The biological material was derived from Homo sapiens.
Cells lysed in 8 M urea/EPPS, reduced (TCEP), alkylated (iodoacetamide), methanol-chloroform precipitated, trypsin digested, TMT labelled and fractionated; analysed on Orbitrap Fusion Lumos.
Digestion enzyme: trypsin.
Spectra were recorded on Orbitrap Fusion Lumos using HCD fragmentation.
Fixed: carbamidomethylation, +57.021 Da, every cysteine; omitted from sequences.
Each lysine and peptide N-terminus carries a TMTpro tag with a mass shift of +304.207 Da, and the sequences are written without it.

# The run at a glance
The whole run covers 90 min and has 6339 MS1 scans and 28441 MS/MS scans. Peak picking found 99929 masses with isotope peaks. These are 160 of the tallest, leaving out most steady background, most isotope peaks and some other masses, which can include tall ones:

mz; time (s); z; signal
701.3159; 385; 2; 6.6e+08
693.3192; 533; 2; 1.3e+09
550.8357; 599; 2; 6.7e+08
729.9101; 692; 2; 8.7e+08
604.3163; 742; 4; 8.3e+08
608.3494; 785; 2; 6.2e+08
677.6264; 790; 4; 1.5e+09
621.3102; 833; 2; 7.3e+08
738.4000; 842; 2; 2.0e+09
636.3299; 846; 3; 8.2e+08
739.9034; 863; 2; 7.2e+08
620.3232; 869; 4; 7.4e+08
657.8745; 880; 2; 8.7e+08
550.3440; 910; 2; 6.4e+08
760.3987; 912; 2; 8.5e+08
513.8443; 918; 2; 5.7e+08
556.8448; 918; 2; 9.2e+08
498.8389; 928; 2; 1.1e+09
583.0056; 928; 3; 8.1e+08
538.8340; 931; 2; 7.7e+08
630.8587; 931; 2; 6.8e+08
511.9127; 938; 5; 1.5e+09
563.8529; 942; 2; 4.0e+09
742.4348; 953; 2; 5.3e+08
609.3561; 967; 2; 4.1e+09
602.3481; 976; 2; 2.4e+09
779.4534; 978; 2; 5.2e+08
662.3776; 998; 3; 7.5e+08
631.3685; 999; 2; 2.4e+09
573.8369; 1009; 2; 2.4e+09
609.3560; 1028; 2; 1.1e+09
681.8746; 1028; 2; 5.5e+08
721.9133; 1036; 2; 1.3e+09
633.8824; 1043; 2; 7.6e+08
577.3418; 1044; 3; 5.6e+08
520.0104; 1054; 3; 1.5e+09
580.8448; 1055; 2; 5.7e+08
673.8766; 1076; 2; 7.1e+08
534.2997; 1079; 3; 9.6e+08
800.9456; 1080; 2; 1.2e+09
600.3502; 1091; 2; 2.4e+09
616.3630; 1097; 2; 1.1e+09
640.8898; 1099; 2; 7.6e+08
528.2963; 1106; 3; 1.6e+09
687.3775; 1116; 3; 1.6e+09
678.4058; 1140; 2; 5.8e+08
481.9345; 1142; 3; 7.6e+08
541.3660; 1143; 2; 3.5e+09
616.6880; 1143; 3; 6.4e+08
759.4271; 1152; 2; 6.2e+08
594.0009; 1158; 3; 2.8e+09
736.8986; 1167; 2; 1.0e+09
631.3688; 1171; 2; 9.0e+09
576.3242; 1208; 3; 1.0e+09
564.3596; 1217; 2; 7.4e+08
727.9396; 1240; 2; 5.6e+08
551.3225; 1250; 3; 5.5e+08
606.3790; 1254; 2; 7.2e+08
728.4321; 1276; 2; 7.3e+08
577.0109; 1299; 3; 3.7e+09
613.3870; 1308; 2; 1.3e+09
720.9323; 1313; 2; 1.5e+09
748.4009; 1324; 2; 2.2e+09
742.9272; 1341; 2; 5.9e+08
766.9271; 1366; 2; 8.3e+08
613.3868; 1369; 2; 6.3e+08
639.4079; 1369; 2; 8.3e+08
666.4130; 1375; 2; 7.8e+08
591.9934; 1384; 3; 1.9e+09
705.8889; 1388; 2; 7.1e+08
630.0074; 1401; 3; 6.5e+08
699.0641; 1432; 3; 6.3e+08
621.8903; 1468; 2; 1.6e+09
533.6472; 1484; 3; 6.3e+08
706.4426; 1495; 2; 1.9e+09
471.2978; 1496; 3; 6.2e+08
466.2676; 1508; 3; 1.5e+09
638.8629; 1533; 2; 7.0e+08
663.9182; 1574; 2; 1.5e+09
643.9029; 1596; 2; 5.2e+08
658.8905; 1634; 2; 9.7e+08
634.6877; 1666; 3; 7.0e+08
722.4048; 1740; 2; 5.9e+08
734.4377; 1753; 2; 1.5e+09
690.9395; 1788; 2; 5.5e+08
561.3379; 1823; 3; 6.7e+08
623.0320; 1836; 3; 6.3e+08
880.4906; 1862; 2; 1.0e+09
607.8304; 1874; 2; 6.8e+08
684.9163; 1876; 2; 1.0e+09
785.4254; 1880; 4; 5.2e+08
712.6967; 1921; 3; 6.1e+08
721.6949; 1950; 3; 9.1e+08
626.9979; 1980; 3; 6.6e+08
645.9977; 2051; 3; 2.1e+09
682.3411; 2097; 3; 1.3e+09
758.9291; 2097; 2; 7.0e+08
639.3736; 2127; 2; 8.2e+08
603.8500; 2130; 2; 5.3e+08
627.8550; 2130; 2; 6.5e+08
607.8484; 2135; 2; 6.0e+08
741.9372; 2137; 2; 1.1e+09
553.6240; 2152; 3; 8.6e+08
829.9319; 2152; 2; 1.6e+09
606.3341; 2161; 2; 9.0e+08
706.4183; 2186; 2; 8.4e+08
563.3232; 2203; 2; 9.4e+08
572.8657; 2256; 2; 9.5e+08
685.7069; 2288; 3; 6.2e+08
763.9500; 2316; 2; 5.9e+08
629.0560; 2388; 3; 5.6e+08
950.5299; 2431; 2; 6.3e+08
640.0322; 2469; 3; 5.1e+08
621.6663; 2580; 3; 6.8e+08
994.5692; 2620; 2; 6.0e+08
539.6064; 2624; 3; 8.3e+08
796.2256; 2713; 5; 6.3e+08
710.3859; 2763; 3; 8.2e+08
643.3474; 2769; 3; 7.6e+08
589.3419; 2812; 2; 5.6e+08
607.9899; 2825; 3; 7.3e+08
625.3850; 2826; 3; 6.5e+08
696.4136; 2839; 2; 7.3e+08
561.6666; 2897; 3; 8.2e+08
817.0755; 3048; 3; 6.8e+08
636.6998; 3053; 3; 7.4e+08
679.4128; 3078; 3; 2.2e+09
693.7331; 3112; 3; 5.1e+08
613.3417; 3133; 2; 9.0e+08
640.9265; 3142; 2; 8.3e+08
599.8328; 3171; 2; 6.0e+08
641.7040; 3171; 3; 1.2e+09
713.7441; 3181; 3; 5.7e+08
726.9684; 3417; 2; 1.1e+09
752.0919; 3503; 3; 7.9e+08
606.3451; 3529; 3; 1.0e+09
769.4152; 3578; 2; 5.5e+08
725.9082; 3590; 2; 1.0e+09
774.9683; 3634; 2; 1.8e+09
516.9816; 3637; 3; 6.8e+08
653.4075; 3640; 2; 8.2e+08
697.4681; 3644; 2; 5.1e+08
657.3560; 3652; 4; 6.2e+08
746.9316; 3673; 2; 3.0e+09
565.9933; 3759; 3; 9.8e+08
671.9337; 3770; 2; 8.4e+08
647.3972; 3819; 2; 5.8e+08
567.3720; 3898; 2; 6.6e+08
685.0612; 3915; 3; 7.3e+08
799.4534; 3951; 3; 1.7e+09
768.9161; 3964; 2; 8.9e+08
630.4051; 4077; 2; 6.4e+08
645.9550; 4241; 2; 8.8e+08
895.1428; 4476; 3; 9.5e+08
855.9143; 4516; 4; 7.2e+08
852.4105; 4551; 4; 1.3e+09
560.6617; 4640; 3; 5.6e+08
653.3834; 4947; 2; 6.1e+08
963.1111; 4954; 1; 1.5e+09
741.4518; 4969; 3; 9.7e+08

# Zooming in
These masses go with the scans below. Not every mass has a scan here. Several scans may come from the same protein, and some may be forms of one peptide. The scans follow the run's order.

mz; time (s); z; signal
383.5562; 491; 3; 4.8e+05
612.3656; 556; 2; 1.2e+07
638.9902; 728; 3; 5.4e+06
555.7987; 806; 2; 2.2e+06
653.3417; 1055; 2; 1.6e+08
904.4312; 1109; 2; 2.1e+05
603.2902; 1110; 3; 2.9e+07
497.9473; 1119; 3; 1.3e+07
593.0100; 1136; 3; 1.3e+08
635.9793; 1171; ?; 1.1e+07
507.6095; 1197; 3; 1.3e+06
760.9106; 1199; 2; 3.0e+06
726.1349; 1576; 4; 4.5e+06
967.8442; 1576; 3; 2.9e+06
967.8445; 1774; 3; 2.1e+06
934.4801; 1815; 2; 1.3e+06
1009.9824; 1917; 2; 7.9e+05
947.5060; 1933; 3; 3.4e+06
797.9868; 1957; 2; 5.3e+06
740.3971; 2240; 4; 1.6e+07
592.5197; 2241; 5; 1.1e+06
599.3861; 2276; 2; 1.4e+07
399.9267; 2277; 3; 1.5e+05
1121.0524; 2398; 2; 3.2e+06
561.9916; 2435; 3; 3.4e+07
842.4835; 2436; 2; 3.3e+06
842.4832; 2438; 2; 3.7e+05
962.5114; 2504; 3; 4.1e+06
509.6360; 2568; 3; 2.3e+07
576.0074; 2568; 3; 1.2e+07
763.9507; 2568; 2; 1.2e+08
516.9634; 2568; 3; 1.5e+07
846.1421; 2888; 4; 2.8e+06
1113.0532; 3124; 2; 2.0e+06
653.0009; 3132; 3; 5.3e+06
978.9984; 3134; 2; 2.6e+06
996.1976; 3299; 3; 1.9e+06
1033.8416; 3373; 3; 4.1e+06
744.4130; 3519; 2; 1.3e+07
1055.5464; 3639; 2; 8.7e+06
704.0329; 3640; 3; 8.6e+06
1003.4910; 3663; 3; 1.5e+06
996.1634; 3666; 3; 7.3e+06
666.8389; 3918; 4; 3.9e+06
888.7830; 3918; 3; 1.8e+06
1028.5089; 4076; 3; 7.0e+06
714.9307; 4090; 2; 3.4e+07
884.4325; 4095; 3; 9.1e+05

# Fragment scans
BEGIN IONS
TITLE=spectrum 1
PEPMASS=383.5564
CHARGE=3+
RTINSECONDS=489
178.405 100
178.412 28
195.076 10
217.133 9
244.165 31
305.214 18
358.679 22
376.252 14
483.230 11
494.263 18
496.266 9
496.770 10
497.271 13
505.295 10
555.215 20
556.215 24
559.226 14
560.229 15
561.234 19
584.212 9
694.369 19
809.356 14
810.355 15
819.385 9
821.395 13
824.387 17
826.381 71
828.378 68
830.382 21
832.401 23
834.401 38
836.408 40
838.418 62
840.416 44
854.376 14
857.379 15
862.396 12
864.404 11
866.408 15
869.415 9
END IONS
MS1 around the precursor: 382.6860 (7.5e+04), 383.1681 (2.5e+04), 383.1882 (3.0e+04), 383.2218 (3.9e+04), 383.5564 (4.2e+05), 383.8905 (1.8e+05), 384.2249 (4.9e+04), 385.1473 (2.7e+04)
Sequences that fit: no peptide assigned

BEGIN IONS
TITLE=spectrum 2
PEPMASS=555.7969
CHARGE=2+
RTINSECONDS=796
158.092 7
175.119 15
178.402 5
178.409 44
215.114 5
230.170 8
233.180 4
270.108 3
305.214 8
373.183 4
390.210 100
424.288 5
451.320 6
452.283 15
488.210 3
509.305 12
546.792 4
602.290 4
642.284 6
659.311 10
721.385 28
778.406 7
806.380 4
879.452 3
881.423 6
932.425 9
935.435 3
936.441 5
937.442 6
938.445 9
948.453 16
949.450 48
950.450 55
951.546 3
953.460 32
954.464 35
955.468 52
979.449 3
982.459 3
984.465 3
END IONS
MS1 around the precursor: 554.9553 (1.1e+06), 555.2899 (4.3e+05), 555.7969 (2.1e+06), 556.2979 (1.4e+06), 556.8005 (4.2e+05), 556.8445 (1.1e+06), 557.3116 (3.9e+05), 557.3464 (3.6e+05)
Sequences that fit:
- FGPDGTGR - 0.99
From: A-kinase anchor protein 8 (AKAP8, O43823)
Annotation:
- y1, 175.119
- y4, 390.210
- y6, 602.290
- y7, 659.311
- b1, 452.283
- b2, 509.305
- b4, 721.385
- b5, 778.406
- b6, 879.452
- y1-NH3, 158.092
- y2-NH3, 215.114
- y4-NH3, 373.183
- y5-NH3, 488.210
- y7-NH3, 642.284
- a1, 424.288
- precursor-H2O^2+, 546.792
- internal GPD, 270.108
- cleaved tag, 305.214

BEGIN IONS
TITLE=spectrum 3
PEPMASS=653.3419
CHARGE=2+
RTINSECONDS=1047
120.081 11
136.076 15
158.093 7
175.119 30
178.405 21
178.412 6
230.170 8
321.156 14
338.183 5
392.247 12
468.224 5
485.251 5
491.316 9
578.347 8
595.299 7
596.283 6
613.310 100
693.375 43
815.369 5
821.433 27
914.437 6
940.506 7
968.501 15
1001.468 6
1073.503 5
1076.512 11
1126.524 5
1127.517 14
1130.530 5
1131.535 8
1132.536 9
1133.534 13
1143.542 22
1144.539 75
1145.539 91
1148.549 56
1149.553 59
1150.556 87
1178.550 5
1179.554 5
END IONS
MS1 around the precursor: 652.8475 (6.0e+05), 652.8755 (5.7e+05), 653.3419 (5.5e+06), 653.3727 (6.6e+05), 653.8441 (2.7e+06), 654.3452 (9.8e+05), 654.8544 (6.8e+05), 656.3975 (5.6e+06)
Sequences that fit:
- SVSDQFYR - 0.99
From: Eukaryotic translation initiation factor 5 (EIF5, P55010)
Annotation:
- y1, 175.119
- y2, 338.183
- y3, 485.251
- y4, 613.310
- y6, 815.369
- y7, 914.437
- b1, 392.247
- b2, 491.316
- b3, 578.347
- b4, 693.375
- b5, 821.433
- b6, 968.501
- y1-NH3, 158.093
- y2-NH3, 321.156
- y3-NH3, 468.224
- y4-H2O, 595.299
- y4-NH3, 596.283
- a6, 940.506
- immonium F, 120.081
- immonium Y, 136.076

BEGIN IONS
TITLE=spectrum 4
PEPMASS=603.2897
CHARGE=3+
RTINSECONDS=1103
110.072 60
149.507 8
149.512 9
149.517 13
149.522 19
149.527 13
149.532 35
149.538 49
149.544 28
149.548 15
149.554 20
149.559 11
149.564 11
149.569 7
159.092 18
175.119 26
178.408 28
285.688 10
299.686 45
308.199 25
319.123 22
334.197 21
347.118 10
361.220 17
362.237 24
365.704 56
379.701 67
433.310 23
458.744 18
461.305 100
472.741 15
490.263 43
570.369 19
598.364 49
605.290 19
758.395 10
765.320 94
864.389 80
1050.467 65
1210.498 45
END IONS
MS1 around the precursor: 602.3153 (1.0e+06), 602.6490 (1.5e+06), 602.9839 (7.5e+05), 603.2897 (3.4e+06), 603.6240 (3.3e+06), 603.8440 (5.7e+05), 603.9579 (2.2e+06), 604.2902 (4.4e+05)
Sequences that fit:
- GVHCWVCDESVR - 0.99
From: DNA primase small subunit (PRIM1, P49642)
Annotation:
- y1, 175.119
- y3, 361.220
- y4, 490.263
- y5, 605.290
- y6, 765.320
- y7, 864.389
- y8, 1050.467
- y9, 1210.498
- b1, 362.237
- b2, 461.305
- b3, 598.364
- b3^2+, 299.686
- b4, 758.395
- b4^2+, 379.701
- b5^2+, 472.741
- a2, 433.310
- a3, 570.369
- internal CW-CO, 319.123
- internal CW, 347.118
- immonium H, 110.072
- immonium W, 159.092

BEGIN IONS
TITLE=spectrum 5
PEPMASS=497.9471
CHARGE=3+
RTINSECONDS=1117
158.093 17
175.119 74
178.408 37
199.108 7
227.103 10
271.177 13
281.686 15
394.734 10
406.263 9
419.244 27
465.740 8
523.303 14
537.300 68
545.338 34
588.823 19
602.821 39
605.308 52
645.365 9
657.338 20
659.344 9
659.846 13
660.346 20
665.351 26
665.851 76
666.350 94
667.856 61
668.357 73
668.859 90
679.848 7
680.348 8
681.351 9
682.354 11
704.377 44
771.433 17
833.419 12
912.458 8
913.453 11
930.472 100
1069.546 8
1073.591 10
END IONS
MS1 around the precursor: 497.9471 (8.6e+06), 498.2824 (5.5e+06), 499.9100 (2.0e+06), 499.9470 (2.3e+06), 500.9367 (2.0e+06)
Sequences that fit:
- TRPEVGEMLR - 0.99
From: Chaperone Ric-8A (RIC8A, Q9NPQ8)
Annotation:
- y1, 175.119
- y3, 419.244
- y5, 605.308
- y6, 704.377
- y7, 833.419
- y8, 930.472
- y8^2+, 465.740
- b1, 406.263
- b2^2+, 281.686
- b4^2+, 394.734
- b7, 1073.591
- b7^2+, 537.300
- b8^2+, 602.821
- y1-NH3, 158.093
- y2-NH3, 271.177
- y8-H2O, 912.458
- y8-NH3, 913.453
- y9-NH3, 1069.546
- b2-NH3, 545.338
- b4-NH3, 771.433
- internal PE-CO, 199.108
- internal PE, 227.103

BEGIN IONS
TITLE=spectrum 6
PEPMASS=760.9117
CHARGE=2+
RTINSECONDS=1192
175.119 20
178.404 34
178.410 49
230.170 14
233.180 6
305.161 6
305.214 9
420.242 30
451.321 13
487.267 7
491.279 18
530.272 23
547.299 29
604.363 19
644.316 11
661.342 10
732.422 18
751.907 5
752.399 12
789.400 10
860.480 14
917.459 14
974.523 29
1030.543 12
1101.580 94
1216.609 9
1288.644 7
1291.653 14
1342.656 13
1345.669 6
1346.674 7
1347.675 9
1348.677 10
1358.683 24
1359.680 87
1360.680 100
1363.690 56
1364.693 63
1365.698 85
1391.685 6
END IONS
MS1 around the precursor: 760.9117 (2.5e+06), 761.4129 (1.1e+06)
Sequences that fit:
- DALQQNPGAFR - 0.99
From: 28S rRNA (cytosine-C(5))-methyltransferase (NSUN5, Q96P11) (or a close relative)
Annotation:
- y1, 175.119
- y5, 547.299
- y6, 661.342
- y7, 789.400
- y8, 917.459
- y9, 1030.543
- y10, 1101.580
- b1, 420.242
- b2, 491.279
- b3, 604.363
- b4, 732.422
- b5, 860.480
- b6, 974.523
- y2-NH3, 305.161
- y5-NH3, 530.272
- y6-NH3, 644.316
- precursor-H2O^2+, 751.907
- precursor-NH3^2+, 752.399
- cleaved tag, 305.214

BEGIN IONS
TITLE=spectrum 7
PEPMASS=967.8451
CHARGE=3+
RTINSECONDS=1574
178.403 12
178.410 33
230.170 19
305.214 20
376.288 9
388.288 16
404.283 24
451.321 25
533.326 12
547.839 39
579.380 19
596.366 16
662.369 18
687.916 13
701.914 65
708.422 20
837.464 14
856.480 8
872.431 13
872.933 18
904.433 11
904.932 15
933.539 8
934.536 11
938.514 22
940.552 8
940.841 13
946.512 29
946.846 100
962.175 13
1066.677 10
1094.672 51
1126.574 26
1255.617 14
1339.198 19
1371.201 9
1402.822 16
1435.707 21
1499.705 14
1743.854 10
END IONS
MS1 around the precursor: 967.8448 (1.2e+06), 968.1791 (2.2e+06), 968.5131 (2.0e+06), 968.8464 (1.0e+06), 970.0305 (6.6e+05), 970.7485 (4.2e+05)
Sequences that fit:
- VEEKPPNPM(ox)EGMTEEQK - 0.98
From: Chaperone Ric-8A (RIC8A, Q9NPQ8)
Annotation:
- y1, 451.321
- y2, 579.380
- y3, 708.422
- y4, 837.464
- y5, 938.514
- y7, 1126.574
- y8, 1255.617
- y10, 1499.705
- y13^2+, 904.433
- b1, 404.283
- b2, 533.326
- b3, 662.369
- b4, 1094.672
- b4^2+, 547.839
- b5^2+, 596.366
- b7, 1402.822
- b7^2+, 701.914
- y10-CH4SO, 1435.707
- y13-CH4SO, 1743.854
- y13-CH4SO^2+, 872.431
- a1, 376.288
- a4, 1066.677
- precursor-CH4SO^3+, 946.512
- precursor-NH3^3+, 962.175
- cleaved tag, 305.214
- y13-CH4SO^2+ isotope, 872.933
- y13^2+ isotope, 904.932

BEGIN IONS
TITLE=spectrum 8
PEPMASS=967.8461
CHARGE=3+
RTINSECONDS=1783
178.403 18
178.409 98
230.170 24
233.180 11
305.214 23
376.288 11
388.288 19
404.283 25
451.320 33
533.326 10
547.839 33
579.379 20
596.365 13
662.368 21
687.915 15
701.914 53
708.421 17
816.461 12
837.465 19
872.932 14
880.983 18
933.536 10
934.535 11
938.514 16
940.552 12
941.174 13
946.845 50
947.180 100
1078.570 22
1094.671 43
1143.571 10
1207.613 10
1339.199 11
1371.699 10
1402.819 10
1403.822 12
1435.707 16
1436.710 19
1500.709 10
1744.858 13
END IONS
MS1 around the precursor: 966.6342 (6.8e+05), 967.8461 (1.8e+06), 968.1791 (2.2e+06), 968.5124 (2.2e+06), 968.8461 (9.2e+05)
Same precursor as scan 7, but 3 min later. The peaks in common include that scan's b5^2+, b7, b7^2+, y1, y2, y3, y4 and y5.
Sequences that fit:
- VEEKPPNPM(ox)EGMTEEQK - 0.60
- VEEKPPNPMEGM(ox)TEEQK - 0.40
From: Chaperone Ric-8A (RIC8A, Q9NPQ8)
Annotation, taking the likeliest candidate:
- y1, 451.320
- y2, 579.379
- y3, 708.421
- y4, 837.465
- y5, 938.514
- b1, 404.283
- b2, 533.326
- b3, 662.368
- b4, 1094.671
- b4^2+, 547.839
- b5^2+, 596.365
- b7, 1402.819
- b7^2+, 701.914
- y10-CH4SO, 1435.707
- a1, 376.288
- cleaved tag, 305.214
- b7 isotope, 1403.822
- y10-CH4SO isotope, 1436.710

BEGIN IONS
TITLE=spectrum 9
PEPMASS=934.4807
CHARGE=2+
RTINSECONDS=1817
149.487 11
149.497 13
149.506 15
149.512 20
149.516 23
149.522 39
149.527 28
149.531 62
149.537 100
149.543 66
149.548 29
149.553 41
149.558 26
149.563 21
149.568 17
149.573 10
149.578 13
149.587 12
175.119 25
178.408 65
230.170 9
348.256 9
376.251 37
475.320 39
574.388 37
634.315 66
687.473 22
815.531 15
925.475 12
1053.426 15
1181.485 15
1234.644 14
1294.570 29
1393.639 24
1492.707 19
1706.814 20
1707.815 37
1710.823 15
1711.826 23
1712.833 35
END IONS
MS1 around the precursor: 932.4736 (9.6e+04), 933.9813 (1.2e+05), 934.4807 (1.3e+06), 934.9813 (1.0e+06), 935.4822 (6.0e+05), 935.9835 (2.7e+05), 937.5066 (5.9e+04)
Sequences that fit:
- AVVLQCGSDSLSGDR - 0.99
From: Histone deacetylase 1 (HDAC1, Q13547)
Annotation:
- y1, 175.119
- y6, 634.315
- y10, 1053.426
- y11, 1181.485
- y12, 1294.570
- y13, 1393.639
- y14, 1492.707
- b1, 376.251
- b2, 475.320
- b3, 574.388
- b4, 687.473
- b5, 815.531
- b9, 1234.644
- a1, 348.256
- precursor-H2O^2+, 925.475

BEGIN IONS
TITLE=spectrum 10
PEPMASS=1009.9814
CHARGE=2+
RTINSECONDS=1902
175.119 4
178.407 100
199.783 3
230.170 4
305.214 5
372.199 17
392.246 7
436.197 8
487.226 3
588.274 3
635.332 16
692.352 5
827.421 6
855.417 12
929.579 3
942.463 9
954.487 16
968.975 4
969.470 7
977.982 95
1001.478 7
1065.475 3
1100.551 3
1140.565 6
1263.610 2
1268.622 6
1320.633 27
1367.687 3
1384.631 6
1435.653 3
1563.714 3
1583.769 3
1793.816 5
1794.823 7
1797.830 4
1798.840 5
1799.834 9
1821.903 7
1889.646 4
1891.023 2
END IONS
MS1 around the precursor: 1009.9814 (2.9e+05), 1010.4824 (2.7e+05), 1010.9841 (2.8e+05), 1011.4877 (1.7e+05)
Sequences that fit:
- SQDGYVWQVTDM(ox)NR - 0.99
From: RNA-binding protein RO60 (RO60, P10155)
Annotation:
- y1, 175.119
- y3, 436.197
- y8, 1065.475
- y11, 1384.631
- b1, 392.246
- b3, 635.332
- b4, 692.352
- b5, 855.417
- b6, 954.487
- b7, 1140.565
- b8, 1268.622
- b9, 1367.687
- b11, 1583.769
- y3-CH4SO, 372.199
- y4-CH4SO, 487.226
- y5-CH4SO, 588.274
- y8-CH4SO, 1001.478
- y9-CH4SO, 1100.551
- y10-CH4SO, 1263.610
- y11-CH4SO, 1320.633
- y12-CH4SO, 1435.653
- y13-CH4SO, 1563.714
- a5, 827.421
- precursor-CH4SO^2+, 977.982
- cleaved tag, 305.214

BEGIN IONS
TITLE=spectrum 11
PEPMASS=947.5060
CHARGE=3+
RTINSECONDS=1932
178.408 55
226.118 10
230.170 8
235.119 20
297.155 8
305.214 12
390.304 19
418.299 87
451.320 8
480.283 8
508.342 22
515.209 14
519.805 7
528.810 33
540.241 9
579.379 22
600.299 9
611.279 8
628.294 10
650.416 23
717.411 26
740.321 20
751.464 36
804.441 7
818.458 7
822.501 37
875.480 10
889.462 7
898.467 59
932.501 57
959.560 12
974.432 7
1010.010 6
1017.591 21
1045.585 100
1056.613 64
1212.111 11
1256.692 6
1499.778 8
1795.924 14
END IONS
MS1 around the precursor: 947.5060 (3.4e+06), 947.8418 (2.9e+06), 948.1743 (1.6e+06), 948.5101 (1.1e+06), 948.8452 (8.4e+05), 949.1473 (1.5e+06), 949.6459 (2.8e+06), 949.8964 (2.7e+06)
Sequences that fit:
- LPSDSAGIPQAGGEAEPHATAAGK - 0.99
From: Zinc finger and BTB domain-containing protein 18 (ZBTB18, Q99592)
Annotation:
- y1, 451.320
- y2, 508.342
- y3, 579.379
- y4, 650.416
- y5, 751.464
- y6, 822.501
- y7, 959.560
- y7^2+, 480.283
- y8, 1056.613
- y8^2+, 528.810
- y10, 1256.692
- y13, 1499.778
- y16, 1795.924
- y16^2+, 898.467
- y23^2+, 1212.111
- b1, 418.299
- b4, 717.411
- b5, 804.441
- b6, 875.480
- b7, 932.501
- b8, 1045.585
- b18^2+, 1010.010
- y8-H2O^2+, 519.805
- y16-H2O^2+, 889.462
- a1, 390.304
- a8, 1017.591
- internal PQ, 226.118
- internal PH, 235.119
- internal PQA, 297.155
- internal PSDSAG, 515.209
- internal PQAGGE, 540.241
- cleaved tag, 305.214

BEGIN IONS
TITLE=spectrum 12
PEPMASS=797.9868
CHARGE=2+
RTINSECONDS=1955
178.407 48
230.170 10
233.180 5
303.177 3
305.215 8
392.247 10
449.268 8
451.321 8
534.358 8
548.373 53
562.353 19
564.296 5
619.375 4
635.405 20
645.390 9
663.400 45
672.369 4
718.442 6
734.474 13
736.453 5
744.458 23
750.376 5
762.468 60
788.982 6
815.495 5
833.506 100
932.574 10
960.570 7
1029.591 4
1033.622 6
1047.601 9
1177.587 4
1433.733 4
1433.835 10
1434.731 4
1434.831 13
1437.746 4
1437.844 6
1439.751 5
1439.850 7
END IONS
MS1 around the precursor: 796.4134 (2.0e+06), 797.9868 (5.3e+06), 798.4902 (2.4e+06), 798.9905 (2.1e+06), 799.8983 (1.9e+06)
Sequences that fit:
- SGLTVPTSPK - 0.99
From: Programmed cell death protein 4 (PDCD4, Q53EL6)
Annotation:
- y1, 451.321
- y2, 548.373
- y3, 635.405
- y4, 736.453
- y5, 833.506
- y6, 932.574
- y7, 1033.622
- b1, 392.247
- b2, 449.268
- b3, 562.353
- b4, 663.400
- b5, 762.468
- b7, 960.570
- b8, 1047.601
- y4-H2O, 718.442
- y5-H2O, 815.495
- b4-H2O, 645.390
- b5-H2O, 744.458
- b8-H2O, 1029.591
- a3, 534.358
- a5, 734.474
- precursor-H2O^2+, 788.982
- cleaved tag, 305.215

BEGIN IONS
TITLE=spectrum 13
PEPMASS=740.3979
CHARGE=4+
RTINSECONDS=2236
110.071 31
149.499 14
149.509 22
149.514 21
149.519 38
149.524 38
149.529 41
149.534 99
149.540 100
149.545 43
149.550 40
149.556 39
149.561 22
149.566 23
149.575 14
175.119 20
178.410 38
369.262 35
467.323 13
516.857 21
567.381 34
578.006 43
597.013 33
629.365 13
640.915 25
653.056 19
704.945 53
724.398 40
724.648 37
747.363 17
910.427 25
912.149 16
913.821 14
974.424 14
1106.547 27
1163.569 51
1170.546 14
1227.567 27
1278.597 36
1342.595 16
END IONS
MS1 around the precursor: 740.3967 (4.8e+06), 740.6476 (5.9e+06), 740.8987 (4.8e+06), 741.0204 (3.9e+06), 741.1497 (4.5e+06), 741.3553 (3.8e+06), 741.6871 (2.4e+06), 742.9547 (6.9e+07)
Sequences that fit:
- KPVVTFQAHDGPVYSM(ox)VSTDR - 0.99
From: THO complex subunit 6 (THOC6, Q86W42)
Annotation:
- y1, 175.119
- y8, 974.424
- y10, 1170.546
- y11, 1227.567
- y12, 1342.595
- b1^2+, 369.262
- b3^2+, 467.323
- b4^2+, 516.857
- b5^2+, 567.381
- b6^2+, 640.915
- b7^2+, 704.945
- b10^3+, 578.006
- b11^3+, 597.013
- b12^3+, 629.365
- y7-CH4SO, 747.363
- y8-CH4SO, 910.427
- y10-CH4SO, 1106.547
- y11-CH4SO, 1163.569
- y12-CH4SO, 1278.597
- precursor-CH4SO^4+, 724.398
- immonium H, 110.071
- precursor-CH4SO^4+ isotope, 724.648

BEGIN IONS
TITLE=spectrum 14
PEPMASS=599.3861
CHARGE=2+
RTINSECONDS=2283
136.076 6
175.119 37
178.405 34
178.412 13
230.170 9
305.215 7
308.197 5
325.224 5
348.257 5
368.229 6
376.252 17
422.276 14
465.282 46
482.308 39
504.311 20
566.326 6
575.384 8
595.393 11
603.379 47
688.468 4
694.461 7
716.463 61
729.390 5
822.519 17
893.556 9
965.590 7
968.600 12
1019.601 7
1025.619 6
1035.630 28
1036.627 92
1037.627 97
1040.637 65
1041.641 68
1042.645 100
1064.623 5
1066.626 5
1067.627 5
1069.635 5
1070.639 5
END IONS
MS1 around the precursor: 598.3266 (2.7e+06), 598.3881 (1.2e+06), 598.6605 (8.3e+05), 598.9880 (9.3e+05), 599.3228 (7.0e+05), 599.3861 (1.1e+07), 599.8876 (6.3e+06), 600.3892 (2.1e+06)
Sequences that fit:
- AQVLPPLR - 0.99
From: Chaperone Ric-8A (RIC8A, Q9NPQ8)
Annotation:
- y1, 175.119
- y4, 482.308
- y5, 595.393
- y6, 694.461
- y7, 822.519
- b1, 376.252
- b2, 504.311
- b3, 603.379
- b4, 716.463
- y3-NH3, 368.229
- y4-NH3, 465.282
- a1, 348.257
- a3, 575.384
- a4, 688.468
- internal LPP, 308.197
- cleaved tag, 305.215

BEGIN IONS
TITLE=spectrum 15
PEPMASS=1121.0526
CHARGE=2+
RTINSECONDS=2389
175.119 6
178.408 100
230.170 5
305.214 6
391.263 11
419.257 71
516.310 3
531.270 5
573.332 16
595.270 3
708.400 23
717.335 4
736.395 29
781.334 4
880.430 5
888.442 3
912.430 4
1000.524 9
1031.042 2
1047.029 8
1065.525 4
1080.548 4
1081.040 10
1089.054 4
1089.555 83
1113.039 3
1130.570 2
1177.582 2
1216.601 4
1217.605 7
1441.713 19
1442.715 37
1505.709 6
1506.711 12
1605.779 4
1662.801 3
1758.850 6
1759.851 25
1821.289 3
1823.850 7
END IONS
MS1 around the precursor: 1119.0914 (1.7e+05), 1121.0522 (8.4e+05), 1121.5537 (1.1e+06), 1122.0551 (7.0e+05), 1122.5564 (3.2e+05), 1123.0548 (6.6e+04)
Sequences that fit:
- NPGYPQSEGLLGECM(ox)IR - 0.99
From: Endophilin-A2 (SH3GL1, Q99961)
Annotation:
- y1, 175.119
- y4, 595.270
- y6, 781.334
- y13, 1505.709
- b1, 419.257
- b2, 516.310
- b3, 573.332
- b4, 736.395
- b8, 1177.582
- y4-CH4SO, 531.270
- y6-CH4SO, 717.335
- y9-CH4SO, 1000.524
- y13-CH4SO, 1441.713
- y16-CH4SO, 1758.850
- b9-H2O, 1216.601
- a1, 391.263
- a4, 708.400
- precursor-CH4SO^2+, 1089.054
- cleaved tag, 305.214

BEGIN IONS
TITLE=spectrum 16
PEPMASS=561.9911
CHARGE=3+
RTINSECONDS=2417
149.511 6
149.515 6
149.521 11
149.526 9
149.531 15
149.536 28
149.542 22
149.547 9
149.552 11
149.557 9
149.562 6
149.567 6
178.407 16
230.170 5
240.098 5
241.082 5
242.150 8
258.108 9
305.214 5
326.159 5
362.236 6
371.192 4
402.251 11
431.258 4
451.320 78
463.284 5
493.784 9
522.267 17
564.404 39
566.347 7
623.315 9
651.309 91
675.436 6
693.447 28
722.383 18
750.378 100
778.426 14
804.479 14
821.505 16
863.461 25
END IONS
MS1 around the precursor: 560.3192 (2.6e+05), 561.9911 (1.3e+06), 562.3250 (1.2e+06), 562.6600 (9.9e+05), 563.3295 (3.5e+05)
Sequences that fit:
- GCEVIQEIK - 0.99
From: RNA-binding protein RO60 (RO60, P10155)
Annotation:
- y1, 451.320
- y2, 564.404
- y3, 693.447
- y4, 821.505
- b1, 362.236
- b2, 522.267
- b3, 651.309
- b4, 750.378
- b5, 863.461
- y3-H2O, 675.436
- y4-NH3, 804.479
- y4-H2O^2+, 402.251
- a3, 623.315
- a4, 722.383
- internal QE-H2O, 240.098
- internal IQ, 242.150
- internal QE, 258.108
- internal IQE, 371.192
- cleaved tag, 305.214

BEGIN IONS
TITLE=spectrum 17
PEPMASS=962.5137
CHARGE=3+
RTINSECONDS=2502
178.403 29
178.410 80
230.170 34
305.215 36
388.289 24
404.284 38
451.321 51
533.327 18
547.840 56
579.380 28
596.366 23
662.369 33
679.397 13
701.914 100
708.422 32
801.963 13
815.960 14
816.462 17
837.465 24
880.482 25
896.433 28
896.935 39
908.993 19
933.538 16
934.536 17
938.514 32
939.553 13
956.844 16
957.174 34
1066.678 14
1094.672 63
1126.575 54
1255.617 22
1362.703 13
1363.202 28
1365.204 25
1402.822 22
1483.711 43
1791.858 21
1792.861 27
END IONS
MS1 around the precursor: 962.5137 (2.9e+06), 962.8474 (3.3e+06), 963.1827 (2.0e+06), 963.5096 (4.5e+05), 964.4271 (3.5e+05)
Compared with scan 7, this peptide measures about 15.99 Da lighter. Recurring here: that scan's b7^2+, y1, y2, y3, y4, y5, y7 and y8. Moved by the same mass, divided by the ion's charge: that scan's y10 to 1483.711, y13^2+ to 896.433.
Sequences that fit:
- VEEKPPNPMEGMTEEQK - 0.99
From: Chaperone Ric-8A (RIC8A, Q9NPQ8)
Annotation:
- y1, 451.321
- y2, 579.380
- y3, 708.422
- y4, 837.465
- y5, 938.514
- y7, 1126.575
- y8, 1255.617
- y10, 1483.711
- y13, 1791.858
- y13^2+, 896.433
- b1, 404.284
- b2, 533.327
- b3, 662.369
- b4, 1094.672
- b4^2+, 547.840
- b5^2+, 596.366
- b7, 1402.822
- b7^2+, 701.914
- b9^2+, 815.960
- b10^2+, 880.482
- b11^2+, 908.993
- a4, 1066.678
- precursor-NH3^3+, 956.844
- cleaved tag, 305.215
- b9^2+ isotope, 816.462
- y13^2+ isotope, 896.935
- precursor-NH3^3+ isotope, 957.174
- y13 isotope, 1792.861

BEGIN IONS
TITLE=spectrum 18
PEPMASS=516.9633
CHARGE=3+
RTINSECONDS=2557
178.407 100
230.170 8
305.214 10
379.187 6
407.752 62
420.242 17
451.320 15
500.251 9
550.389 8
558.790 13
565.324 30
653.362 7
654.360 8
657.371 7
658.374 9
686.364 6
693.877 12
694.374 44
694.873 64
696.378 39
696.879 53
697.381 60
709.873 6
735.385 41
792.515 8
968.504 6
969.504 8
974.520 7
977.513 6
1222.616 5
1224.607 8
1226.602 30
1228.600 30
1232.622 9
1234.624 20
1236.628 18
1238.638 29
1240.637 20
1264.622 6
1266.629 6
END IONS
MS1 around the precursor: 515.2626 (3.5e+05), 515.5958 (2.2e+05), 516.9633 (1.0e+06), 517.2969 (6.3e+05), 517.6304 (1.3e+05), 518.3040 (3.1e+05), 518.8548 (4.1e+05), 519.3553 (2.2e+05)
Sequences that fit:
- DSLDIEVK with a sodium ion in place of a proton (+21.982 Da); the site is not settled - 0.90
From: Endophilin-A2 (SH3GL1, Q99961) (or a close relative)
Annotation:
- y1, 451.320
- y2, 550.389
- y4^2+, 407.752
- y7^2+, 565.324
- b1, 420.242
- b4, 735.385
- cleaved tag, 305.214

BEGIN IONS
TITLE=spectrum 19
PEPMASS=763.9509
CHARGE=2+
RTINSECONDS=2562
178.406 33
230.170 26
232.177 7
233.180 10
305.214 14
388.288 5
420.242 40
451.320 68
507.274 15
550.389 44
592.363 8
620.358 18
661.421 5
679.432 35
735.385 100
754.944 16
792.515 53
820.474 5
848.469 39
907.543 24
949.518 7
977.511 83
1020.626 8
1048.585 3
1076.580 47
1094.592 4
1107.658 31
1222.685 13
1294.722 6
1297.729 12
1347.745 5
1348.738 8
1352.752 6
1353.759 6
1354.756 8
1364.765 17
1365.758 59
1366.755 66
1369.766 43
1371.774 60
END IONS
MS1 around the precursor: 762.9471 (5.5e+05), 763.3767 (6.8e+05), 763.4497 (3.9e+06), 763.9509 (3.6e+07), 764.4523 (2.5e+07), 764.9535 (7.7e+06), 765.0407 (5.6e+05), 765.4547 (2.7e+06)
Relative to scan 18, this peptide measures about 21.98 Da lighter. Shared peaks include that scan's b1, b4, y1 and y2.
Sequences that fit:
- DSLDIEVK - 0.99
From: Endophilin-A2 (SH3GL1, Q99961) (or a close relative)
Annotation:
- y1, 451.320
- y2, 550.389
- y3, 679.432
- y4, 792.515
- y5, 907.543
- y6, 1020.626
- y7, 1107.658
- b1, 420.242
- b2, 507.274
- b3, 620.358
- b4, 735.385
- b5, 848.469
- b6, 977.511
- b7, 1076.580
- y3-H2O, 661.421
- a3, 592.363
- a5, 820.474
- a6, 949.518
- a7, 1048.585
- precursor-H2O^2+, 754.944
- cleaved tag, 305.214

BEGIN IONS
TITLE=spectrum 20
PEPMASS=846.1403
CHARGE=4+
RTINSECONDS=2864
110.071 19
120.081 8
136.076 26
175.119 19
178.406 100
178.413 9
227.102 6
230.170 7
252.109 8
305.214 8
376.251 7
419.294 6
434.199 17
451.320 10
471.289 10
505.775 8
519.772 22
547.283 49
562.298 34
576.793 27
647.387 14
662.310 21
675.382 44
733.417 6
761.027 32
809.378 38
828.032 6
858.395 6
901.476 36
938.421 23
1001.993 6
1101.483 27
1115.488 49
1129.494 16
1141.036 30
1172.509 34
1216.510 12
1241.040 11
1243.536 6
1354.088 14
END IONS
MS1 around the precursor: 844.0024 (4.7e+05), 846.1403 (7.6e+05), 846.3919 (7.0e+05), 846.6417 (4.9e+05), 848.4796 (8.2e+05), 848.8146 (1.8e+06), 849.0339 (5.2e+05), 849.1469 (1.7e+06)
Sequences that fit:
- PCLPEHNPYRPSYSYDYEFDLGSDR - 0.99
From: A-kinase anchor protein 8 (AKAP8, O43823)
Annotation:
- y1, 175.119
- y4, 434.199
- y5, 547.283
- y6, 662.310
- y7, 809.378
- y8, 938.421
- y9, 1101.483
- y10, 1216.510
- y18^2+, 1115.488
- y19^2+, 1172.509
- y20^2+, 1241.040
- y22^2+, 1354.088
- b2, 562.298
- b3, 675.382
- b5, 901.476
- b6^2+, 519.772
- b7^2+, 576.793
- b14^2+, 1001.993
- b16^2+, 1141.036
- b16^3+, 761.027
- b18^3+, 858.395
- a3, 647.387
- internal PE, 227.102
- internal HN, 252.109
- immonium H, 110.071
- immonium F, 120.081
- immonium Y, 136.076
- cleaved tag, 305.214

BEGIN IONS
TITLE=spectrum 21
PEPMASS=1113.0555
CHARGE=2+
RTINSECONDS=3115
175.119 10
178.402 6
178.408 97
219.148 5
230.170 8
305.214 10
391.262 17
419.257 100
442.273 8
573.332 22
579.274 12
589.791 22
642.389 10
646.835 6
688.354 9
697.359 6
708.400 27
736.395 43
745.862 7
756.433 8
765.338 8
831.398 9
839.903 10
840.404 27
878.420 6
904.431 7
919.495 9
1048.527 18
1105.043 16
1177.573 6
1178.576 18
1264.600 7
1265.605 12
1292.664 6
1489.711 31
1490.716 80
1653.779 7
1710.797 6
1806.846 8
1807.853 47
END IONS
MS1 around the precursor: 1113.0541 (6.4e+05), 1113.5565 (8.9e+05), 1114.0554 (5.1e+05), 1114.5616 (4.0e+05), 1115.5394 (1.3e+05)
Compared with scan 15, this peptide measures about 15.99 Da lighter. Recurring here: that scan's b1, b3, b4, b8 and y1. Moved by the same mass: scan 15's y4 to 579.274, y6 to 765.338, y13 to 1489.711.
Sequences that fit:
- NPGYPQSEGLLGECMIR - 0.99
From: Endophilin-A2 (SH3GL1, Q99961)
Annotation:
- y1, 175.119
- y4, 579.274
- y6, 765.338
- y7, 878.420
- y11, 1264.600
- y13, 1489.711
- b1, 419.257
- b3, 573.332
- b4, 736.395
- b7, 1048.527
- b8, 1177.573
- b14, 1806.846
- a1, 391.262
- a4, 708.400
- cleaved tag, 305.214

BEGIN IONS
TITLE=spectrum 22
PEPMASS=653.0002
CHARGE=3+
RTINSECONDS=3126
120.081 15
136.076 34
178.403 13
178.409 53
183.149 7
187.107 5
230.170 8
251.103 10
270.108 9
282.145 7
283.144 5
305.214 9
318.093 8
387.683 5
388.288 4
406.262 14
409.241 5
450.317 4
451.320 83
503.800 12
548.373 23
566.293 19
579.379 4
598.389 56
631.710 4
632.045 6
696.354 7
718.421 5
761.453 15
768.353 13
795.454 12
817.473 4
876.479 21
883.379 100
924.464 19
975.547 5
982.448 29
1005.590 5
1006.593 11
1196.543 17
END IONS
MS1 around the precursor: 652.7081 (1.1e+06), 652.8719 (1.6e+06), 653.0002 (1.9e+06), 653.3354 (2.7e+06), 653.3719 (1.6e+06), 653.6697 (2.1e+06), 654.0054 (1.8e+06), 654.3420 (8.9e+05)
Sequences that fit:
- TCSDDVVDYFK - 0.99
From: 28S rRNA (cytosine-C(5))-methyltransferase (NSUN5, Q96P11)
Annotation:
- y1, 451.320
- y2, 598.389
- y3, 761.453
- y4, 876.479
- y5, 975.547
- y9^2+, 696.354
- b1, 406.262
- b2, 566.293
- b4, 768.353
- b5, 883.379
- b6, 982.448
- b8, 1196.543
- internal SDD, 318.093
- immonium F, 120.081
- immonium Y, 136.076
- cleaved tag, 305.214

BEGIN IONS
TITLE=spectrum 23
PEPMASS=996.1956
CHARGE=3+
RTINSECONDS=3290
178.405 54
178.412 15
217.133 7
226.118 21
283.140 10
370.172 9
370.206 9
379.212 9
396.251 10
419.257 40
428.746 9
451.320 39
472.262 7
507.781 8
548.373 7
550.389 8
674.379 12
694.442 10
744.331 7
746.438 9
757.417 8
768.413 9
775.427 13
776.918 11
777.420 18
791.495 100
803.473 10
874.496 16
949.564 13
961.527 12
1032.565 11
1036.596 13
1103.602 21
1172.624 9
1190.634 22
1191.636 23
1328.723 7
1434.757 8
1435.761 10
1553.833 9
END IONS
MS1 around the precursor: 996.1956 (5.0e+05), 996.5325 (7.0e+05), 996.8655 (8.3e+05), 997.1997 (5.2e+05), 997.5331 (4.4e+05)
Sequences that fit:
- NPGTTVSAASPFPQGSFSGTPGSVK - 0.99
From: Protein AF-10 (MLLT10, P55197)
Annotation:
- y1, 451.320
- y2, 550.389
- y4, 694.442
- y5, 791.495
- y5^2+, 396.251
- y7, 949.564
- y8, 1036.596
- y13^2+, 776.918
- b1, 419.257
- b4, 674.379
- b5, 775.427
- b6, 874.496
- b7, 961.527
- b8, 1032.565
- b9, 1103.602
- b10, 1190.634
- b12, 1434.757
- b5-H2O, 757.417
- b10-H2O, 1172.624
- internal PQ, 226.118
- internal PQG, 283.140
- internal PQGS, 370.172
- y13^2+ isotope, 777.420
- b10 isotope, 1191.636
- b12 isotope, 1435.761

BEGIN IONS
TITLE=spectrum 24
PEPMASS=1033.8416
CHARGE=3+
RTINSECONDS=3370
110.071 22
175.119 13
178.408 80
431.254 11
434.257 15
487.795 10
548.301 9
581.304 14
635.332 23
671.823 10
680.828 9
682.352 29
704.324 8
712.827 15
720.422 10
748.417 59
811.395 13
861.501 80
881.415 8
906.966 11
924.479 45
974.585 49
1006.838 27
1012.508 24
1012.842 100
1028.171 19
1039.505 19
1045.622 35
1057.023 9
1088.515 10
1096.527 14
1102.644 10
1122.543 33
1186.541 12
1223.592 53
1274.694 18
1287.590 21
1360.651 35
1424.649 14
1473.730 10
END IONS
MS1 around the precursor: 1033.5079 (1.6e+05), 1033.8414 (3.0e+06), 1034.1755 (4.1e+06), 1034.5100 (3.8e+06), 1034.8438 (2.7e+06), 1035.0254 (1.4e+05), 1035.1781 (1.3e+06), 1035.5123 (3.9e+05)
Sequences that fit:
- ENSLILAGGDCQLHTM(ox)DLETGTFTR - 0.99
From: THO complex subunit 6 (THOC6, Q86W42)
Annotation:
- y1, 175.119
- y5, 581.304
- y6, 682.352
- y7, 811.395
- y8, 924.479
- y9, 1039.505
- y10, 1186.541
- y11, 1287.590
- y12, 1424.649
- y12^2+, 712.827
- b1, 434.257
- b2, 548.301
- b3, 635.332
- b4, 748.417
- b5, 861.501
- b6, 974.585
- b7, 1045.622
- b8, 1102.644
- b10, 1274.694
- b14^2+, 906.966
- b17^2+, 1088.515
- y10-CH4SO, 1122.543
- y11-CH4SO, 1223.592
- y12-CH4SO, 1360.651
- y12-CH4SO^2+, 680.828
- y13-CH4SO, 1473.730
- a4, 720.422
- precursor-CH4SO^3+, 1012.508
- precursor-NH3^3+, 1028.171
- immonium H, 110.071

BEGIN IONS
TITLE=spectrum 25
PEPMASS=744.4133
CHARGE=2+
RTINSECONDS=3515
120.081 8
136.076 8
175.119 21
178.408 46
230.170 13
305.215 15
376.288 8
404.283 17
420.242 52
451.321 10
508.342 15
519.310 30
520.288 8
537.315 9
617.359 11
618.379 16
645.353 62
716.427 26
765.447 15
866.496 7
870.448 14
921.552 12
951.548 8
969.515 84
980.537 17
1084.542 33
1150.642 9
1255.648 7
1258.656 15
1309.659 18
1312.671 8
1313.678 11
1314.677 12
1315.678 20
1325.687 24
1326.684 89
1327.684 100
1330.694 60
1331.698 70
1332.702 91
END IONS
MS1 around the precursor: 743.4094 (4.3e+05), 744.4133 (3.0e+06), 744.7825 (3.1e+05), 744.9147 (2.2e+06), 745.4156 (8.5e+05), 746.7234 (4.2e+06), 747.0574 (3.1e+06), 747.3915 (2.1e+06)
Sequences that fit:
- VDVFTNLGYR - 0.99
From: THO complex subunit 6 (THOC6, Q86W42)
Annotation:
- y1, 175.119
- y7, 870.448
- y8, 969.515
- y9, 1084.542
- b1, 404.283
- b2, 519.310
- b3, 618.379
- b4, 765.447
- b5, 866.496
- b6, 980.537
- b8, 1150.642
- a1, 376.288
- immonium F, 120.081
- immonium Y, 136.076
- cleaved tag, 305.215

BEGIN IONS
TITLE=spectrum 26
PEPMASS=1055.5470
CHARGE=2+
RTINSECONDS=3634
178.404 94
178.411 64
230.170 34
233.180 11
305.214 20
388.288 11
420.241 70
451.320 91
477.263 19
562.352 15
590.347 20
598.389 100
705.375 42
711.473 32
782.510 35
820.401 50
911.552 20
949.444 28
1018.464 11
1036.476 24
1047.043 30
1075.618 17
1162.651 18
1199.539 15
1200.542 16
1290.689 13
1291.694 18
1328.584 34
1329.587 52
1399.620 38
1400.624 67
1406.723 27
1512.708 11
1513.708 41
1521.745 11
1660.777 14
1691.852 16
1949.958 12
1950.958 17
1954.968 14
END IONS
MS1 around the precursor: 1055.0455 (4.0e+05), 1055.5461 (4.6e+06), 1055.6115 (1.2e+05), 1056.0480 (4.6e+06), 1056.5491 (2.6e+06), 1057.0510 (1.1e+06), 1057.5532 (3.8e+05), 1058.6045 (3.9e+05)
Sequences that fit:
- DGIDDESYEAIFK - 0.99
From: Histone deacetylase 1 (HDAC1, Q13547)
Annotation:
- y1, 451.320
- y2, 598.389
- y3, 711.473
- y4, 782.510
- y5, 911.552
- y8, 1290.689
- b1, 420.241
- b2, 477.263
- b3, 590.347
- b4, 705.375
- b5, 820.401
- b6, 949.444
- b7, 1036.476
- b8, 1199.539
- b9, 1328.584
- b10, 1399.620
- b11, 1512.708
- b7-H2O, 1018.464
- a3, 562.352
- cleaved tag, 305.214
- b8 isotope, 1200.542
- y8 isotope, 1291.694
- b9 isotope, 1329.587

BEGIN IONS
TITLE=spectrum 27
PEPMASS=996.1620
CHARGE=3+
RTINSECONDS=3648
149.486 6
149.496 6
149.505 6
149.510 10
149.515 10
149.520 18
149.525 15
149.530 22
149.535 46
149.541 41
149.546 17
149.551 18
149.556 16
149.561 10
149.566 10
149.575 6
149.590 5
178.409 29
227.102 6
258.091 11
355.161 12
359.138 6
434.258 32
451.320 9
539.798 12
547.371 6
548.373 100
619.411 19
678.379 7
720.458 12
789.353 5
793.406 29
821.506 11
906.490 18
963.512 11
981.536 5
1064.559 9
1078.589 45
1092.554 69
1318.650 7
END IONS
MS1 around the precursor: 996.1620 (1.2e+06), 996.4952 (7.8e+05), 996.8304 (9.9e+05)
Sequences that fit:
- EPFDLGEPEQSNGGFPCTTAPK - 0.99
From: Endophilin-A2 (SH3GL1, Q99961)
Annotation:
- y1, 451.320
- y2, 548.373
- y3, 619.411
- y4, 720.458
- y5, 821.506
- y6, 981.536
- y7, 1078.589
- y7^2+, 539.798
- b1, 434.258
- b3, 678.379
- b4, 793.406
- b5, 906.490
- b6, 963.512
- b7, 1092.554
- b9, 1318.650
- a7, 1064.559
- internal EP, 227.102
- internal PC, 258.091
- internal PEQ, 355.161
- internal PCT, 359.138

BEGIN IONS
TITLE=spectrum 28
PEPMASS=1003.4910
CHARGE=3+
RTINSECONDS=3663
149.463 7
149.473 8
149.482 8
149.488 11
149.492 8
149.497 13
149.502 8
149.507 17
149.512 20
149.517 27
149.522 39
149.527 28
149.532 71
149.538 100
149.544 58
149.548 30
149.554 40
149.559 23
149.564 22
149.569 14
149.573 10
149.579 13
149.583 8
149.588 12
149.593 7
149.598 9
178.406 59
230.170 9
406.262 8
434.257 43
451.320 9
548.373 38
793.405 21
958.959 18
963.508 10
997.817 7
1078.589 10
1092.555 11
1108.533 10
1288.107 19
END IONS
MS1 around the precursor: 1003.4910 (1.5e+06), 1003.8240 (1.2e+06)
Sequences that fit:
- EPFDLGEPEQSNGGFPCTTAPK plus a sodium ion in place of a proton (+21.982 Da), site not determined - 0.40
- another sequence or form - 0.60
From: Endophilin-A2 (SH3GL1, Q99961), if the peptide is right
Annotation:
- y1, 451.320
- y2, 548.373
- y7, 1078.589
- y15^2+, 958.959
- y18^2+, 1108.533
- y21^2+, 1288.107
- b1, 434.257
- b4, 793.405
- b6, 963.508
- b7, 1092.555
- a1, 406.262
- precursor-NH3^3+, 997.817

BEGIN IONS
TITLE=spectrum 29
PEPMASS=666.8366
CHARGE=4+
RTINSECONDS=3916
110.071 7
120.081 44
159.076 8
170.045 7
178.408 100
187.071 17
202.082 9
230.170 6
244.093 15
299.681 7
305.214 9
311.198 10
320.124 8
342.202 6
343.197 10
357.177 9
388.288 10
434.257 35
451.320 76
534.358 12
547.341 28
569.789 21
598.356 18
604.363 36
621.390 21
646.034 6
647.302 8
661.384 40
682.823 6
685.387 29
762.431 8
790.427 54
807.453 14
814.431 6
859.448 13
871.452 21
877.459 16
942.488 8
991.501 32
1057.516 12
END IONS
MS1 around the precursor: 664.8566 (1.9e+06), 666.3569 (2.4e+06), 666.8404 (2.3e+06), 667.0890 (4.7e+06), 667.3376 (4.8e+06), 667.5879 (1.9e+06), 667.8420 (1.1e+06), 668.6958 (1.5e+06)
Sequences that fit:
- ELGGESNFGDALLDAGESM(ox)K - 0.99
From: Endophilin-A2 (SH3GL1, Q99961)
Annotation:
- y1, 451.320
- y2, 598.356
- y2^2+, 299.681
- y3, 685.387
- y3^2+, 343.197
- y4, 814.431
- y5, 871.452
- y6, 942.488
- y7, 1057.516
- b1, 434.257
- b2, 547.341
- b3, 604.363
- b4, 661.384
- b5, 790.427
- b6, 877.459
- b7, 991.501
- y2-CH4SO, 534.358
- y3-CH4SO, 621.390
- y3-CH4SO^2+, 311.198
- y5-CH4SO, 807.453
- b6-H2O, 859.448
- a5, 762.431
- internal GE-CO, 159.076
- internal GE, 187.071
- internal SN, 202.082
- internal GGE, 244.093
- internal FGD, 320.124
- internal LLD, 342.202
- internal LGGE, 357.177
- immonium F, 120.081
- cleaved tag, 305.214

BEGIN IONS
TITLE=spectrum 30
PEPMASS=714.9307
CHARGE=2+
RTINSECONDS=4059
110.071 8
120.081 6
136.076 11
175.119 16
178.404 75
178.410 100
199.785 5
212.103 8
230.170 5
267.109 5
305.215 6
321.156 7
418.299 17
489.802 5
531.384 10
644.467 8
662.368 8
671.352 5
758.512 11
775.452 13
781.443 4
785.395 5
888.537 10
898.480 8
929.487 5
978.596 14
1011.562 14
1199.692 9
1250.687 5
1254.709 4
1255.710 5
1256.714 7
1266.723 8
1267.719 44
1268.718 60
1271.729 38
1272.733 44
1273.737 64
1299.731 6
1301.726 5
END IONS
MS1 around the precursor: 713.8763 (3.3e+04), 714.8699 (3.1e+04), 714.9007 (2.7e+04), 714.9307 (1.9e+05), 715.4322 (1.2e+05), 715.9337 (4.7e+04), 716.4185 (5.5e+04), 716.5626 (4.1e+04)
Sequences that fit:
- LLLNYGLYR - 0.99
From: Histone deacetylase 1 (HDAC1, Q13547) (or a close relative)
Annotation:
- y1, 175.119
- y5, 671.352
- y6, 785.395
- y7, 898.480
- y8, 1011.562
- b1, 418.299
- b2, 531.384
- b3, 644.467
- b4, 758.512
- b6, 978.596
- y2-NH3, 321.156
- immonium Y, 136.076
- cleaved tag, 305.215

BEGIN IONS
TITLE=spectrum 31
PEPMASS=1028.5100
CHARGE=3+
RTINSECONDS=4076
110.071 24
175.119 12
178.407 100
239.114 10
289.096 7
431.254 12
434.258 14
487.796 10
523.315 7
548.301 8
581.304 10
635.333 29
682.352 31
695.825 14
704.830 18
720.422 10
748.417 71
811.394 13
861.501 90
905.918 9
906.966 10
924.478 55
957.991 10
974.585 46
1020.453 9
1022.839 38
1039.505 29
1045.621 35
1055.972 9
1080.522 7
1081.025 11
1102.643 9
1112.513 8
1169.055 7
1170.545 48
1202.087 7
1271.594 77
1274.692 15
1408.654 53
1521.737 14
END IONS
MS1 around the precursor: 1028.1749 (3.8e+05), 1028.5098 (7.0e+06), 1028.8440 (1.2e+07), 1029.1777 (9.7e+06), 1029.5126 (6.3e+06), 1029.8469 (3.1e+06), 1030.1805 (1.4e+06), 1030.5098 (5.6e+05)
Relative to scan 24, the neutral mass is about 15.99 Da lighter. The peaks in common include scan 24's b10, b14^2+, y1, y5, y6, y7, y8 and y9. Moved by the same mass, divided by the ion's charge: that scan's b17^2+ to 1080.522, y10 to 1170.545, y11 to 1271.594, y12 to 1408.654, y12^2+ to 704.830.
Sequences that fit:
- ENSLILAGGDCQLHTMDLETGTFTR - 0.99
From: THO complex subunit 6 (THOC6, Q86W42)
Annotation:
- y1, 175.119
- y5, 581.304
- y6, 682.352
- y7, 811.394
- y8, 924.478
- y9, 1039.505
- y10, 1170.545
- y11, 1271.594
- y12, 1408.654
- y12^2+, 704.830
- y13, 1521.737
- b1, 434.258
- b2, 548.301
- b3, 635.333
- b4, 748.417
- b5, 861.501
- b6, 974.585
- b7, 1045.621
- b8, 1102.643
- b10, 1274.692
- b14^2+, 906.966
- b17^2+, 1080.522
- y12-H2O^2+, 695.825
- a4, 720.422
- precursor-NH3^3+, 1022.839
- internal HT, 239.114
- internal CQ, 289.096
- immonium H, 110.071
- b17^2+ isotope, 1081.025

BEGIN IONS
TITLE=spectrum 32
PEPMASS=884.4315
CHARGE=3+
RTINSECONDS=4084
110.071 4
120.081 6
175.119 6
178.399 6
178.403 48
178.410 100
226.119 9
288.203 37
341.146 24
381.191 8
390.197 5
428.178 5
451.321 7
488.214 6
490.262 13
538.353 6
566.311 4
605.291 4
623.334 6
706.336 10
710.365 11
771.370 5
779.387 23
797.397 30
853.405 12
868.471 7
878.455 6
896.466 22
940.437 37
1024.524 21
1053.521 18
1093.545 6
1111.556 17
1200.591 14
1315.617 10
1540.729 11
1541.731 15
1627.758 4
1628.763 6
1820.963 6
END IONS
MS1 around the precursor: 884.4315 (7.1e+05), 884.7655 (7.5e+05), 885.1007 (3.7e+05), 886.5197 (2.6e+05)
Sequences that fit:
- SSSGSSVQSPQDFLSFTDSDLR - 0.99
From: Protein AF-10 (MLLT10, P55197)
Annotation:
- y1, 175.119
- y2, 288.203
- y4, 490.262
- y5, 605.291
- y6, 706.336
- y7, 853.405
- y8, 940.437
- y9, 1053.521
- y10, 1200.591
- y11, 1315.617
- y13, 1540.729
- y14, 1627.758
- b3, 566.311
- b4, 623.334
- b5, 710.365
- b6, 797.397
- b7, 896.466
- b8, 1024.524
- b9, 1111.556
- b6-H2O, 779.387
- b7-H2O, 878.455
- b9-H2O, 1093.545
- a7, 868.471
- internal PQ, 226.119
- internal PQD, 341.146
- internal SPQD, 428.178
- internal PQDF, 488.214
- immonium F, 120.081
- y13 isotope, 1541.731
- y14 isotope, 1628.763

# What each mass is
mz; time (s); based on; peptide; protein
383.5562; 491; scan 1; not assigned; -
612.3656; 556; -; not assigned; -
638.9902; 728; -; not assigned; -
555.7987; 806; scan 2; FGPDGTGR; AKAP8
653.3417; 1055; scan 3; SVSDQFYR; EIF5
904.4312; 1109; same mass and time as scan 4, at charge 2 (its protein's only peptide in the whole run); GVHCWVCDESVR; PRIM1 (rests on one peptide)
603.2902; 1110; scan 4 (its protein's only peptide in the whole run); GVHCWVCDESVR; PRIM1 (rests on one peptide)
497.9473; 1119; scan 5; TRPEVGEMLR; RIC8A
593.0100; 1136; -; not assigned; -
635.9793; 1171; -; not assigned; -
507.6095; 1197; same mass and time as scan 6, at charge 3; DALQQNPGAFR; NSUN5 (or a close relative)
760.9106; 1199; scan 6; DALQQNPGAFR; NSUN5 (or a close relative)
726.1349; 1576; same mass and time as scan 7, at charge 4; VEEKPPNPM(ox)EGMTEEQK; RIC8A
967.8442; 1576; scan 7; VEEKPPNPM(ox)EGMTEEQK; RIC8A
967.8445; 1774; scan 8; VEEKPPNPM(ox)EGMTEEQK (site uncertain); RIC8A
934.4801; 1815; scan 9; AVVLQCGSDSLSGDR; HDAC1
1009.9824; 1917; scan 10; SQDGYVWQVTDM(ox)NR; RO60
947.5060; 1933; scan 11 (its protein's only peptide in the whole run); LPSDSAGIPQAGGEAEPHATAAGK; ZBTB18 (rests on one peptide)
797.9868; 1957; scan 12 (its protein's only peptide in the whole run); SGLTVPTSPK; PDCD4 (rests on one peptide)
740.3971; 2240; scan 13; KPVVTFQAHDGPVYSM(ox)VSTDR; THOC6
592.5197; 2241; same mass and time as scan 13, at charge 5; KPVVTFQAHDGPVYSM(ox)VSTDR; THOC6
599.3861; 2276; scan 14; AQVLPPLR; RIC8A
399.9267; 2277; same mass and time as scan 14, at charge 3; AQVLPPLR; RIC8A
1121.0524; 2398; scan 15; NPGYPQSEGLLGECM(ox)IR; SH3GL1
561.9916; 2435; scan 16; GCEVIQEIK; RO60
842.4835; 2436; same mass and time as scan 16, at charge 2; GCEVIQEIK; RO60
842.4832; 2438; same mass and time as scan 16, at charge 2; GCEVIQEIK; RO60
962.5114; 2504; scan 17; VEEKPPNPMEGMTEEQK; RIC8A
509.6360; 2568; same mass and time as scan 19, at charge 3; DSLDIEVK; SH3GL1 (or a close relative)
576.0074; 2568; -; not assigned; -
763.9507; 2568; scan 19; DSLDIEVK; SH3GL1 (or a close relative)
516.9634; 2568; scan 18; DSLDIEVK with a sodium ion in place of a proton (+21.982 Da) (unlocalised); SH3GL1 (or a close relative)
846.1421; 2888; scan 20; PCLPEHNPYRPSYSYDYEFDLGSDR; AKAP8
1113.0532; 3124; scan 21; NPGYPQSEGLLGECMIR; SH3GL1
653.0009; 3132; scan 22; TCSDDVVDYFK; NSUN5
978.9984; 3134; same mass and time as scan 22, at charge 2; TCSDDVVDYFK; NSUN5
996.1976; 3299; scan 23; NPGTTVSAASPFPQGSFSGTPGSVK; MLLT10
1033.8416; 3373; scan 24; ENSLILAGGDCQLHTM(ox)DLETGTFTR; THOC6
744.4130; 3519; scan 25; VDVFTNLGYR; THOC6
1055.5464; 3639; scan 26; DGIDDESYEAIFK; HDAC1
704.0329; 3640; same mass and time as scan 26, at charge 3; DGIDDESYEAIFK; HDAC1
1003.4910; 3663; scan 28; EPFDLGEPEQSNGGFPCTTAPK with a sodium ion in place of a proton (+21.982 Da) (unlocalised) (only a guess); SH3GL1, if the peptide is right
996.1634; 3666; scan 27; EPFDLGEPEQSNGGFPCTTAPK; SH3GL1
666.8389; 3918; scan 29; ELGGESNFGDALLDAGESM(ox)K; SH3GL1
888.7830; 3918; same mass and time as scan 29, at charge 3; ELGGESNFGDALLDAGESM(ox)K; SH3GL1
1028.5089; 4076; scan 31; ENSLILAGGDCQLHTMDLETGTFTR; THOC6
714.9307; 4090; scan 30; LLLNYGLYR; HDAC1 (or a close relative)
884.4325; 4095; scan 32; SSSGSSVQSPQDFLSFTDSDLR; MLLT10

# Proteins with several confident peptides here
- Scans 2 and 20: 2 peptides of A-kinase anchor protein 8 (AKAP8, O43823). These scans cover residues 138-162 and 296-303 of its 692 residues.
- Scans 5, 7, 8, 14 and 17: 3 peptides of Chaperone Ric-8A (RIC8A, Q9NPQ8). These scans cover residues 354-361, 365-374 and 460-476 of its 531 residues.
- Scans 6 and 22: 2 peptides of 28S rRNA (cytosine-C(5))-methyltransferase (NSUN5, Q96P11). These scans cover residues 145-155 and 372-382 of its 429 residues. 1 of the peptides could also come from a close relative.
- Scans 9, 26 and 30: 3 peptides of Histone deacetylase 1 (HDAC1, Q13547). These scans cover residues 41-49, 230-242 and 256-270 of its 482 residues. 1 of the peptides could also come from a close relative.
- Scans 10 and 16: 2 peptides of RNA-binding protein RO60 (RO60, P10155). These scans cover residues 19-32 and 70-78 of its 538 residues.
- Scans 13, 24, 25 and 31: 3 peptides of THO complex subunit 6 (THOC6, Q86W42). These scans cover residues 67-87, 138-162 and 326-335 of its 341 residues.
- Scans 15, 18, 19, 21, 27 and 29: 4 peptides of Endophilin-A2 (SH3GL1, Q99961). These scans cover residues 83-99, 103-122, 129-136 and 261-282 of its 368 residues. 1 of the peptides could also come from a close relative. Scan 28 may belong here too.
- Scans 23 and 32: 2 peptides of Protein AF-10 (MLLT10, P55197). These scans cover residues 337-383 of its 1068 residues.